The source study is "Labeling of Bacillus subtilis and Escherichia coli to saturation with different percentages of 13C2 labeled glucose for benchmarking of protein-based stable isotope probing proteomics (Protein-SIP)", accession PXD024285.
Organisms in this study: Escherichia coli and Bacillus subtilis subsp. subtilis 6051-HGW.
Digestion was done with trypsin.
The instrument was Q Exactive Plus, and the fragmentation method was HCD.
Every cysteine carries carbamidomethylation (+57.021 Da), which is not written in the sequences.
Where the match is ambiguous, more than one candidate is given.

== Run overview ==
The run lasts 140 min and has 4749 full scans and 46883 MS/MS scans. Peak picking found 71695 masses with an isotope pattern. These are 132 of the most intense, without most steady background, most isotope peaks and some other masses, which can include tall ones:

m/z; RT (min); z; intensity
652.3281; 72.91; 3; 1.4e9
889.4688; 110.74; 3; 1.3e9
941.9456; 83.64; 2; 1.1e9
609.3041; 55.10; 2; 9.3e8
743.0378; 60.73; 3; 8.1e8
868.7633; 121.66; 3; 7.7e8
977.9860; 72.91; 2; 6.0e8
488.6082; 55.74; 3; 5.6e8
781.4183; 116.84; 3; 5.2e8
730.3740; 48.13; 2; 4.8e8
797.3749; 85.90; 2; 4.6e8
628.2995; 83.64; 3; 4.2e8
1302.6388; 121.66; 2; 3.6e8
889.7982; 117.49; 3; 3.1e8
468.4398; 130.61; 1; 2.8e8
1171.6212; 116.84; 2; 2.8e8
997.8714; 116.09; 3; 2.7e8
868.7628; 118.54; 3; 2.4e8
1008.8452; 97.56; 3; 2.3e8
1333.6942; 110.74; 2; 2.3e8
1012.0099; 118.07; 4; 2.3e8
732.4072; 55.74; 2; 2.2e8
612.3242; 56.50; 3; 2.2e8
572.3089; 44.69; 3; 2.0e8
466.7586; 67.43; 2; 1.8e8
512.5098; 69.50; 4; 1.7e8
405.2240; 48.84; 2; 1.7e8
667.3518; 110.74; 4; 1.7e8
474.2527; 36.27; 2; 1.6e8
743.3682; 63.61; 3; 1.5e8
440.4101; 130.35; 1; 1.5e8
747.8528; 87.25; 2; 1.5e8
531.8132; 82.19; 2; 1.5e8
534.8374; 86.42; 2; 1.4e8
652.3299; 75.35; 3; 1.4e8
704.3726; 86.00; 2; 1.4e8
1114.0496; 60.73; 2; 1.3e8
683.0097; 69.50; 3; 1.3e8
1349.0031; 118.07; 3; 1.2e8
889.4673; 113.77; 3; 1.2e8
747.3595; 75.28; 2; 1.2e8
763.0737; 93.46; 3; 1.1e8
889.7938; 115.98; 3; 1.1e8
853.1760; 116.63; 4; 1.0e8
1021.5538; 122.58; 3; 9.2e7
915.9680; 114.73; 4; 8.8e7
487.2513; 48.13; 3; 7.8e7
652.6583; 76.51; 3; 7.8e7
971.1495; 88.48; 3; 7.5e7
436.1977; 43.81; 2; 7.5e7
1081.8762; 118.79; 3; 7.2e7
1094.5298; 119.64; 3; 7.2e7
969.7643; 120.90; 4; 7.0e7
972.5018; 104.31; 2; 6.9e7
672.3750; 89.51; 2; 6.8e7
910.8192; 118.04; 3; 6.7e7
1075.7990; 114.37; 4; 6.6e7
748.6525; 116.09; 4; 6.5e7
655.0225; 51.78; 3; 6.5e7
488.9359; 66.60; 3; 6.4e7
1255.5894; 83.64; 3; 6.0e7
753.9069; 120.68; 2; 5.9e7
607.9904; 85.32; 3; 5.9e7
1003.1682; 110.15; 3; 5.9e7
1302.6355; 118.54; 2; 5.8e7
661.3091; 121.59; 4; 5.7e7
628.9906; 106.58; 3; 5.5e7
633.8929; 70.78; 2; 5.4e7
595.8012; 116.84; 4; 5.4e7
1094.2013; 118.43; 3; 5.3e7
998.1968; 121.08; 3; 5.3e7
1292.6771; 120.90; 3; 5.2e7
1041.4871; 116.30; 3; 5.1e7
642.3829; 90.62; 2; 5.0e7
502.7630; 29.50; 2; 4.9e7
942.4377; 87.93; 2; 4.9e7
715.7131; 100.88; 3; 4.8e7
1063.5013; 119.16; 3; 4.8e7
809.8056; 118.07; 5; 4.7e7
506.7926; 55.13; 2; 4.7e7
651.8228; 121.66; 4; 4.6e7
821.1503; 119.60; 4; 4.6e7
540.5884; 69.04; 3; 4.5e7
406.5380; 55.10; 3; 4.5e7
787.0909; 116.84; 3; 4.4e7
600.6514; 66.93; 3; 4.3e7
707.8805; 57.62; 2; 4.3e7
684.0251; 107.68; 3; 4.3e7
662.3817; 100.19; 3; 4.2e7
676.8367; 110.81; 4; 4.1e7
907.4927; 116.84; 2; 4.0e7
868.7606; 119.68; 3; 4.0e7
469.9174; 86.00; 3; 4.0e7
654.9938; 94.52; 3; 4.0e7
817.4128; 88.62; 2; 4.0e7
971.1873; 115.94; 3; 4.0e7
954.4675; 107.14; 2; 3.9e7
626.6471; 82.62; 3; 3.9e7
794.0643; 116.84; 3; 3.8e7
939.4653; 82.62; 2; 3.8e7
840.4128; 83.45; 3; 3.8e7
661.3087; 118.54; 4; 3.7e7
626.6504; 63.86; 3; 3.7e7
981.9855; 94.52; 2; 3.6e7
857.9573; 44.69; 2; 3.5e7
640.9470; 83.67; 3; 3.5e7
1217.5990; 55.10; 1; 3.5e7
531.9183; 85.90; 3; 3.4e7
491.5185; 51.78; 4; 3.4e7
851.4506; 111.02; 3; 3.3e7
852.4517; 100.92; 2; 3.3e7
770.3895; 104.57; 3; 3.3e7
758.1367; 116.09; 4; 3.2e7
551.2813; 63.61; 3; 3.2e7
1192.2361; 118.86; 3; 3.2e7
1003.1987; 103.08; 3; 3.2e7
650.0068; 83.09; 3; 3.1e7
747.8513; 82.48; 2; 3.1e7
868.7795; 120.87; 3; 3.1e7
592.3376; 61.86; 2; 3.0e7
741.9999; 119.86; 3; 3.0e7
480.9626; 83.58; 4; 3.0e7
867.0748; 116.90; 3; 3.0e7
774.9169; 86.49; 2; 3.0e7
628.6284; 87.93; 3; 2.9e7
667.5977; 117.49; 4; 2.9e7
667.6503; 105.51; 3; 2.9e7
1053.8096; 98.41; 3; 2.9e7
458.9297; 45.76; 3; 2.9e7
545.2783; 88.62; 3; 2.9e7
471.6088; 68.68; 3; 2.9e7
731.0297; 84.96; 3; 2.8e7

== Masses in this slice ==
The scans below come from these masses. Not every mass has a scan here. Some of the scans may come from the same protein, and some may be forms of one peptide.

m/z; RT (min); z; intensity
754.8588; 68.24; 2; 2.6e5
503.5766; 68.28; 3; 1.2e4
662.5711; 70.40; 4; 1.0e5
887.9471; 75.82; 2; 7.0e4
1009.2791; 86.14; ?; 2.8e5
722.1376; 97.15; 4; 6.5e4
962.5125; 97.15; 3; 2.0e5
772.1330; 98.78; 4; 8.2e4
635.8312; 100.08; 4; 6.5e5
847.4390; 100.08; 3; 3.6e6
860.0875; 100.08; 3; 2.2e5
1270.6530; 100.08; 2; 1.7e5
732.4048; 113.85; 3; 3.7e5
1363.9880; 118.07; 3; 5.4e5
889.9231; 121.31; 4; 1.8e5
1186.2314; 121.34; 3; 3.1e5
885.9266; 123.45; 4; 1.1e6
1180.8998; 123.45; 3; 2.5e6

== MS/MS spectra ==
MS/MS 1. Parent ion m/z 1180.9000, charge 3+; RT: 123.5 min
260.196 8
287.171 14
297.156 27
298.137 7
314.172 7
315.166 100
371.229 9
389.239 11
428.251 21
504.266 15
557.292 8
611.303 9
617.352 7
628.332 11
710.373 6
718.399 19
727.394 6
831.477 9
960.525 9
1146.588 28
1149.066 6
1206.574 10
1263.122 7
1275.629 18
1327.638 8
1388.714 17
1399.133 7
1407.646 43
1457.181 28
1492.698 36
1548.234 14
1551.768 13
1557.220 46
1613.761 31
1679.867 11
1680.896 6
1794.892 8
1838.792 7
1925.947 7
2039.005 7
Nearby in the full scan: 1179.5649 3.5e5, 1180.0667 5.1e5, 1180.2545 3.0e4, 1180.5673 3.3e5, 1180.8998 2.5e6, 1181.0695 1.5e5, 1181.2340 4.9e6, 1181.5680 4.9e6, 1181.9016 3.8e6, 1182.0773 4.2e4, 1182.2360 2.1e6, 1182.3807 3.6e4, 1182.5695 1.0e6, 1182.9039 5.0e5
Best hit: NSLIEAVCELDEELMDKYLEGEEITIDELK
Reliability: confident
Close rivals: none close
From: Elongation factor G (fusA, P80868)
Labelled peaks: y(2) (260.196), a(3) (287.171), b(3)-H2O (297.156), b(3)-NH3 (298.137), internal-IEA (314.172), b(3) (315.166), y(3)-H2O (371.229), y(3) (389.239), b(4) (428.251), y(4) (504.266), b(5) (557.292), b(6)-NH3 (611.303), y(5) (617.352), b(6) (628.332), b(7)-NH3 (710.373), y(6) (718.399), b(7) (727.394), y(7) (831.477), y(8) (960.525), y(10) (1146.588), y(19) 2+ (1149.066), y(20) 2+ (1206.574), y(21) 2+ (1263.122), y(11) (1275.629), y(22) 2+ (1327.638), y(12) (1388.714), y(23)-NH3 2+ (1399.133), y(23) 2+ (1407.646), y(24) 2+ (1457.181), y(25) 2+ (1492.698), y(26)-H2O 2+ (1548.234), y(13) (1551.768), y(26) 2+ (1557.220), y(27) 2+ (1613.761), y(14) (1679.867), y(15) (1794.892), y(16) (1925.947), y(17) (2039.005)

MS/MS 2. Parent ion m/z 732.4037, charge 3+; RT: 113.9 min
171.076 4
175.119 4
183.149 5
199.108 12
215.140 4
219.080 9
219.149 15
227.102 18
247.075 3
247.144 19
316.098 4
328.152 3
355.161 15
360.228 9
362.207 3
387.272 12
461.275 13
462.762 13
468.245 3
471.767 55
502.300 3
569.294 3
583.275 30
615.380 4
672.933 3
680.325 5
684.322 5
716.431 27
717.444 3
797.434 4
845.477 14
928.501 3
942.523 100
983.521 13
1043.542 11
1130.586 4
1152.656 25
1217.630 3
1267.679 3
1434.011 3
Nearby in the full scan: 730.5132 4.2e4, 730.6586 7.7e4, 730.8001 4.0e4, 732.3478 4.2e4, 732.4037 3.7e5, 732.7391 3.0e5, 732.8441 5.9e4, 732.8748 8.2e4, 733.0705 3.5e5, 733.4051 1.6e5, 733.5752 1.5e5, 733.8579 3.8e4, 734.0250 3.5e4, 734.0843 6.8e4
Best hit: VFLTPEQIDPLPETIDVIR
Reliability: confident
Close rivals: none close
From: Gluconeogenesis factor (mgfK, O06974)
Labelled peaks: y(1) (175.119), internal-TP (199.108), internal-LT (215.140), a(2) (219.149), internal-PE (227.102), b(2) (247.144), internal-TPE (328.152), internal-PEQ (355.161), b(3) (360.228), internal-FLT (362.207), y(3) (387.272), b(4) (461.275), y(8)-H2O 2+ (462.762), internal-PEQI (468.245), y(8) 2+ (471.767), y(4) (502.300), internal-PEQID (583.275), y(5) (615.380), internal-PEQIDP (680.325), y(6) (716.431), y(7) (845.477), b(8) (928.501), y(8) (942.523), b(9) (1043.542), y(10) (1152.656), y(11) (1267.679)

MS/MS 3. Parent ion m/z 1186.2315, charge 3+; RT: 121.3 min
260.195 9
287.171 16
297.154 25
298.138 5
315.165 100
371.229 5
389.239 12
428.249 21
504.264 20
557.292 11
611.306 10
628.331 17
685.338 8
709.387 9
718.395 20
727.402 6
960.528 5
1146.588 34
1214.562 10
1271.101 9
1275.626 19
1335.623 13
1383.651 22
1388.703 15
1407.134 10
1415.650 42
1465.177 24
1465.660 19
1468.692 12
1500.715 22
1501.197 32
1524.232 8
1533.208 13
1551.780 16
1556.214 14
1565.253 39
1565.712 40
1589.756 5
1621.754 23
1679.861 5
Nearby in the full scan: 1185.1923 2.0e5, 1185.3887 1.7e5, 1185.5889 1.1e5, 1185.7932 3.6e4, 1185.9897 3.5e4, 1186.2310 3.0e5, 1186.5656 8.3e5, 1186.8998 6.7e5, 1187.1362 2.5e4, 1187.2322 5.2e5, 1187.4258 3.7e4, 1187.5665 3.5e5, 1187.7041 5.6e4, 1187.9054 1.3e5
Relative to scan 1, this peptide measures about 15.99 Da heavier. The peaks in common include that scan's y(4), y(6), y(8), y(10), y(11), y(12), y(13) and y(14). Shifted by that mass, divided by the ion's charge: scan 1's y(20) 2+ to 1214.562, y(21) 2+ to 1271.101, y(22) 2+ to 1335.623, y(23) 2+ to 1415.650, y(24) 2+ to 1465.177.
Best hit: NSLIEAVCELDEELM(ox)DKYLEGEEITIDELK
Reliability: confident
Close rivals: none close
From: Elongation factor G (fusA, P80868)
Labelled peaks: y(2) (260.195), a(3) (287.171), b(3)-H2O (297.154), b(3)-NH3 (298.138), b(3) (315.165), y(3)-H2O (371.229), y(3) (389.239), b(4) (428.249), y(4) (504.264), b(5) (557.292), b(6)-NH3 (611.306), b(6) (628.331), b(7)-H2O (709.387), y(6) (718.395), b(7) (727.402), y(8) (960.528), y(10) (1146.588), y(20) 2+ (1214.562), y(21) 2+ (1271.101), y(11) (1275.626), y(22) 2+ (1335.623), y(23)-CH4SO 2+ (1383.651), y(12) (1388.703), y(23)-NH3 2+ (1407.134), y(23) 2+ (1415.650), y(24) 2+ (1465.177), y(25)-CH4SO 2+ (1468.692), y(25) 2+ (1500.715), y(13) (1551.780), y(26)-H2O 2+ (1556.214), y(26) 2+ (1565.253), y(27)-CH4SO 2+ (1589.756), y(27) 2+ (1621.754), y(14) (1679.861)

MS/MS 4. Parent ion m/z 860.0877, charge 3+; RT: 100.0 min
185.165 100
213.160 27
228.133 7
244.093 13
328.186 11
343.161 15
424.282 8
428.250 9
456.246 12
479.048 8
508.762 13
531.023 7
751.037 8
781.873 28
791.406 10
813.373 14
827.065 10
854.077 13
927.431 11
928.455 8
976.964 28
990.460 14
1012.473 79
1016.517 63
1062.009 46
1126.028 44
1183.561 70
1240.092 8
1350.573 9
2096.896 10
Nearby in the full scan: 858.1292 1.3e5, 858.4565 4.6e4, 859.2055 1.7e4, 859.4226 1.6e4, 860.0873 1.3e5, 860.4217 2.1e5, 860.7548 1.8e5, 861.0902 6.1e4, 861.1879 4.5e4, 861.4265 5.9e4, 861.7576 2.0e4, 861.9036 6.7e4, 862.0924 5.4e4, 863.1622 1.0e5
Best hit: VLDGAVAVLDAQSGVEPQTETVWR plus a calcium ion in place of two protons (+37.947 Da), site not determined
Reliability: possible
Close rivals: none close
From: Elongation factor G (fusA, P80868), if the peptide is right
Labelled peaks: a(2) (185.165), b(2) (213.160), internal-GAV (228.133), internal-DGA (244.093), b(3) (328.186), internal-DGAV (343.161), a(5) (428.250), b(5) (456.246), y(8) 2+ (508.762), y(6) (791.406), y(14) 2+ (813.373), y(23) 3+ (827.065), parent-H2O 3+ (854.077), y(16) 2+ (927.431), y(17) 2+ (976.964), y(18) 2+ (1012.473), y(8) (1016.517), y(19) 2+ (1062.009), y(21) 2+ (1126.028), y(22) 2+ (1183.561), y(23) 2+ (1240.092)

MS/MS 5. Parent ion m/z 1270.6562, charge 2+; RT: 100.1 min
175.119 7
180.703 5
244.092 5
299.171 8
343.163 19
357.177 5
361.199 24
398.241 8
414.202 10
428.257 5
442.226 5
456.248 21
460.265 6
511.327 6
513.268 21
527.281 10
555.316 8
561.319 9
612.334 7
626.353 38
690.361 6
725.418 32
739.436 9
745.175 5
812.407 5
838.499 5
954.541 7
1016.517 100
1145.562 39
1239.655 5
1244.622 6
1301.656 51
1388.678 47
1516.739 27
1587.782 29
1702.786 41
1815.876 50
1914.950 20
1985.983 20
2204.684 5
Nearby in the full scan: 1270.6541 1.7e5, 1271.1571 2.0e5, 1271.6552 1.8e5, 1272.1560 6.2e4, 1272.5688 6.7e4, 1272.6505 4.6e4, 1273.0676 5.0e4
Best hit: VLDGAVAVLDAQSGVEPQTETVWR
Reliability: confident
Close rivals: none close
From: Elongation factor G (fusA, P80868)
Labelled peaks: y(1) (175.119), internal-DGA (244.092), internal-GAVA (299.171), internal-DGAV (343.163), internal-LDGA (357.177), y(2) (361.199), b(5) (456.248), y(3) (460.265), b(6) (555.316), y(4) (561.319), b(7) (626.353), y(5) (690.361), b(8) (725.418), b(9) (838.499), y(8) (1016.517), y(9) (1145.562), b(13) (1239.655), y(10) (1244.622), y(11) (1301.656), y(12) (1388.678), y(13) (1516.739), y(14) (1587.782), y(15) (1702.786), y(16) (1815.876), y(17) (1914.950), y(18) (1985.983)

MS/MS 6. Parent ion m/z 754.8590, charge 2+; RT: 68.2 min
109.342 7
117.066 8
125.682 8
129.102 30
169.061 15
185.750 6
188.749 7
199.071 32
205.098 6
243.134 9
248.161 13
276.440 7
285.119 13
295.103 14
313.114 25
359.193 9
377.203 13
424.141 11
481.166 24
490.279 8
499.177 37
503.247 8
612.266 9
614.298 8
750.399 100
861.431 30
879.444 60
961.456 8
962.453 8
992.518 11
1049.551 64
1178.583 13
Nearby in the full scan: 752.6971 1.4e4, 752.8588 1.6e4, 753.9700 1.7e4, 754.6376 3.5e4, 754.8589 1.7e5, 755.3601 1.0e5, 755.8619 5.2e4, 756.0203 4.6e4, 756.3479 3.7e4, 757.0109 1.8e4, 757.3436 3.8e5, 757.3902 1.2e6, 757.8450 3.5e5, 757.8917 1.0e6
Best hit: EGGSEGIEPYLETK
Reliability: confident
Close rivals: none close
From: Succinate-semialdehyde dehydrogenase [NADP(+)] (gabD, P94428)
Labelled peaks: y(1)-H2O (129.102), b(2)-H2O (169.061), internal-IE (243.134), y(2) (248.161), b(4)-H2O (313.114), y(3)-H2O (359.193), y(3) (377.203), y(4) (490.279), b(6)-H2O (499.177), internal-IEPY (503.247), b(7)-H2O (612.266), y(6) (750.399), y(7)-H2O (861.431), y(7) (879.444), y(8) (992.518), y(9) (1049.551), y(10) (1178.583)

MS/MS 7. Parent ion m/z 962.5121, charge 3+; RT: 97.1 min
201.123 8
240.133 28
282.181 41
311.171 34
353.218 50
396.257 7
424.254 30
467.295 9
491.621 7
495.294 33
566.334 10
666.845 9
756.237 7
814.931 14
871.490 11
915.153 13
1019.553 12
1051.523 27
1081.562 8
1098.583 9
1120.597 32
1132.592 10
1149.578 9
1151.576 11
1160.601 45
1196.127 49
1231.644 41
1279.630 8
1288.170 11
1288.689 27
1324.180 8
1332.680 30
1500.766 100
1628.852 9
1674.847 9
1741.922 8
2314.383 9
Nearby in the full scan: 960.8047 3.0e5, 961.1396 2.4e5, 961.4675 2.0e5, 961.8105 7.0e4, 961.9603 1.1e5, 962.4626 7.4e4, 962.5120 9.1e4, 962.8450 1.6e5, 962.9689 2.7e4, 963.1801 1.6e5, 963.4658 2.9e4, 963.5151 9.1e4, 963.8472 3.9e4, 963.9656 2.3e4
Best hit: AAPALAAGCTFIIKPAPDTPLSAYELAR
Reliability: probable
Close rivals: none close
From: Succinate-semialdehyde dehydrogenase [NADP(+)] (gabD, P94428)
Labelled peaks: internal-LS (201.123), b(3) (240.133), internal-PAL (282.181), b(4) (311.171), internal-APAL (353.218), a(5) (396.257), b(5) (424.254), a(6) (467.295), b(6) (495.294), b(7) (566.334), y(12) 2+ (666.845), y(15) 2+ (814.931), y(16) 2+ (871.490), y(26) 3+ (915.153), y(9) (1019.553), y(10) (1120.597), y(21)-H2O 2+ (1151.576), y(21) 2+ (1160.601), y(22) 2+ (1196.127), y(23) 2+ (1231.644), y(24) 2+ (1288.170), y(12) (1332.680), y(14) (1500.766), y(15) (1628.852), y(16) (1741.922)

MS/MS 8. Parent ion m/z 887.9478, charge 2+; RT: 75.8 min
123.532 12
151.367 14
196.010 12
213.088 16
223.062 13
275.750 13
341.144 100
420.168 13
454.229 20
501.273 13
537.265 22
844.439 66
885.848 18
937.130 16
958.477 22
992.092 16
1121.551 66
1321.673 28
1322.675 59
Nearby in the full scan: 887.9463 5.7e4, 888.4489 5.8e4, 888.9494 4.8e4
Best hit: PDQLTVYNPATGEEIK
Reliability: probable
Close rivals: none close
From: Succinate-semialdehyde dehydrogenase [NADP(+)] (gabD, P94428)
Labelled peaks: b(2) (213.088), b(3) (341.144), b(4) (454.229), b(5)-H2O (537.265), y(8) (844.439), y(9) (958.477), y(10) (1121.551), y(12) (1321.673)

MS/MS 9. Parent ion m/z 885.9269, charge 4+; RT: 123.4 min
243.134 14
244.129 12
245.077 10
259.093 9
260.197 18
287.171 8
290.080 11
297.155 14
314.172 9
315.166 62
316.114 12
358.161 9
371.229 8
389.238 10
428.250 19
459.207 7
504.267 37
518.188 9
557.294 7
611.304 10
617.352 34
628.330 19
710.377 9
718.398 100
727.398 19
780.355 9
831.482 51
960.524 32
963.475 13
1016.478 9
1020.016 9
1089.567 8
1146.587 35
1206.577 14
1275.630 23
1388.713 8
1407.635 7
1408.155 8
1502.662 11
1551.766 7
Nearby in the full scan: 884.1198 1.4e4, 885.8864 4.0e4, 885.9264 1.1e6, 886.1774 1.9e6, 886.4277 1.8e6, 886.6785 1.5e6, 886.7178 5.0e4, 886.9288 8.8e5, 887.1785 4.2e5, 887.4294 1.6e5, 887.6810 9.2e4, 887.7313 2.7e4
Same neutral mass as scan 1, in a different charge state and at about the same time. The peaks in common include that scan's y(6), y(7), y(8), y(10), y(11), y(12), y(13) and y(20) 2+.
Best hit: NSLIEAVCELDEELMDKYLEGEEITIDELK
Reliability: confident
Close rivals: none close
From: Elongation factor G (fusA, P80868)
Labelled peaks: internal-IE (243.134), internal-DK (244.129), internal-DE (245.077), internal-EE (259.093), y(2) (260.197), a(3) (287.171), internal-CE (290.080), b(3)-H2O (297.155), internal-IEA (314.172), b(3) (315.166), internal-EGE (316.114), internal-ELD (358.161), y(3)-H2O (371.229), y(3) (389.238), b(4) (428.250), internal-TIDE (459.207), y(4) (504.267), internal-CELD (518.188), b(5) (557.294), b(6)-NH3 (611.304), y(5) (617.352), b(6) (628.330), b(7)-NH3 (710.377), y(6) (718.398), b(7) (727.398), y(7) (831.482), y(8) (960.524), y(16) 2+ (963.475), b(9) (1016.478), y(17) 2+ (1020.016), y(9) (1089.567), y(10) (1146.587), y(20) 2+ (1206.577), y(11) (1275.630), y(12) (1388.713), b(13) (1502.662), y(13) (1551.766)

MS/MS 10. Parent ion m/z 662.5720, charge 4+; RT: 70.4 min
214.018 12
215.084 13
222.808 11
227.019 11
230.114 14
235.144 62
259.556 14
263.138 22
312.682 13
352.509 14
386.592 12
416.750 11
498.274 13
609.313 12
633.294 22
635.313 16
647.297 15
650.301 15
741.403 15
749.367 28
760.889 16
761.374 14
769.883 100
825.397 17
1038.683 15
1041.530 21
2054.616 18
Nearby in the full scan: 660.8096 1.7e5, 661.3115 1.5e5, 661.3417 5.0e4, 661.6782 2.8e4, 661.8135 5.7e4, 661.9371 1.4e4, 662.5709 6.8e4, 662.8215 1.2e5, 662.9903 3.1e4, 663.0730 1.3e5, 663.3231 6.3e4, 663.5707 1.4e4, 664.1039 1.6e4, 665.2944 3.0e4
Best hit: VYICNVMTQPGETLHYTAADHVK
Reliability: probable
Close rivals: none close
From: Gluconeogenesis factor (mgfK, O06974)
Labelled peaks: internal-TQ (230.114), a(2) (235.144), b(2) (263.138), y(4) (498.274), b(5) (650.301), y(7) (741.403), b(6) (749.367), y(14)-H2O 2+ (760.889), y(14)-NH3 2+ (761.374), y(14) 2+ (769.883), y(15)-NH3 2+ (825.397), y(9) (1041.530)

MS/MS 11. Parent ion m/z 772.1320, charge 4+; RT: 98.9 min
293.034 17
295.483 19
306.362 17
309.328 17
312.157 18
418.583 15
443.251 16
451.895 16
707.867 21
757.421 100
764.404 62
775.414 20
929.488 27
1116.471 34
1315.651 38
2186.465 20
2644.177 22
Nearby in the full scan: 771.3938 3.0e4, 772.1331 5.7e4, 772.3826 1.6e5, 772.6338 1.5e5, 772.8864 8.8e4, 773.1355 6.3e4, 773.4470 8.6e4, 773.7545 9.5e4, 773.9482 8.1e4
Best hit: ALNQHMGCGFIDTILVNSEDIPDEIKR
Reliability: possible
Close rivals: none close
From: Gluconeogenesis factor (mgfK, O06974), if the peptide is right
Labelled peaks: internal-IDTI (443.251), y(12) 2+ (707.867), y(6) (757.421), y(13) 2+ (764.404), b(10) (1116.471), y(11) (1315.651)

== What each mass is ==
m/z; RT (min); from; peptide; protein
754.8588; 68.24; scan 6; EGGSEGIEPYLETK; gabD
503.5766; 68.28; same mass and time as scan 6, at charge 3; EGGSEGIEPYLETK; gabD
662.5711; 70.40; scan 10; VYICNVMTQPGETLHYTAADHVK; mgfK
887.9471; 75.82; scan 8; PDQLTVYNPATGEEIK; gabD
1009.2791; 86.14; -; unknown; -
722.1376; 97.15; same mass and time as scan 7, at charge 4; AAPALAAGCTFIIKPAPDTPLSAYELAR; gabD
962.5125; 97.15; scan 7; AAPALAAGCTFIIKPAPDTPLSAYELAR; gabD
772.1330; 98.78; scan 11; ALNQHMGCGFIDTILVNSEDIPDEIKR (uncertain); mgfK, if the peptide is right
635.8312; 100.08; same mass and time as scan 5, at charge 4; VLDGAVAVLDAQSGVEPQTETVWR; fusA
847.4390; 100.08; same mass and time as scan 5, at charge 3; VLDGAVAVLDAQSGVEPQTETVWR; fusA
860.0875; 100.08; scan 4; VLDGAVAVLDAQSGVEPQTETVWR with a calcium ion in place of two protons (+37.947 Da) (unlocalised) (only a guess); fusA, if the peptide is right
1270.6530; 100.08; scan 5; VLDGAVAVLDAQSGVEPQTETVWR; fusA
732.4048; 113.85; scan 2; VFLTPEQIDPLPETIDVIR; mgfK
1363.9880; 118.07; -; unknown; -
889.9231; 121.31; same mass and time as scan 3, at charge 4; NSLIEAVCELDEELM(ox)DKYLEGEEITIDELK; fusA
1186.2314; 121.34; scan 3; NSLIEAVCELDEELM(ox)DKYLEGEEITIDELK; fusA
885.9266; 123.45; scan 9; NSLIEAVCELDEELMDKYLEGEEITIDELK; fusA
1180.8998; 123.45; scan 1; NSLIEAVCELDEELMDKYLEGEEITIDELK; fusA

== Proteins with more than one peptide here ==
- Scans 1, 3, 5 and 9: 2 peptides of Elongation factor G (fusA, P80868). These scans cover residues 98-121 and 212-241 of its 692 residues. Scan 4 may belong here too.
- Scans 2 and 10: 2 peptides of Gluconeogenesis factor (mgfK, O06974). These scans cover residues 159-177 and 214-236 of its 317 residues. Scan 11 may belong here too.
- Scans 6, 7 and 8: 3 peptides of Succinate-semialdehyde dehydrogenase [NADP(+)] (gabD, P94428). These scans cover residues 2-17, 144-171 and 443-456 of its 462 residues.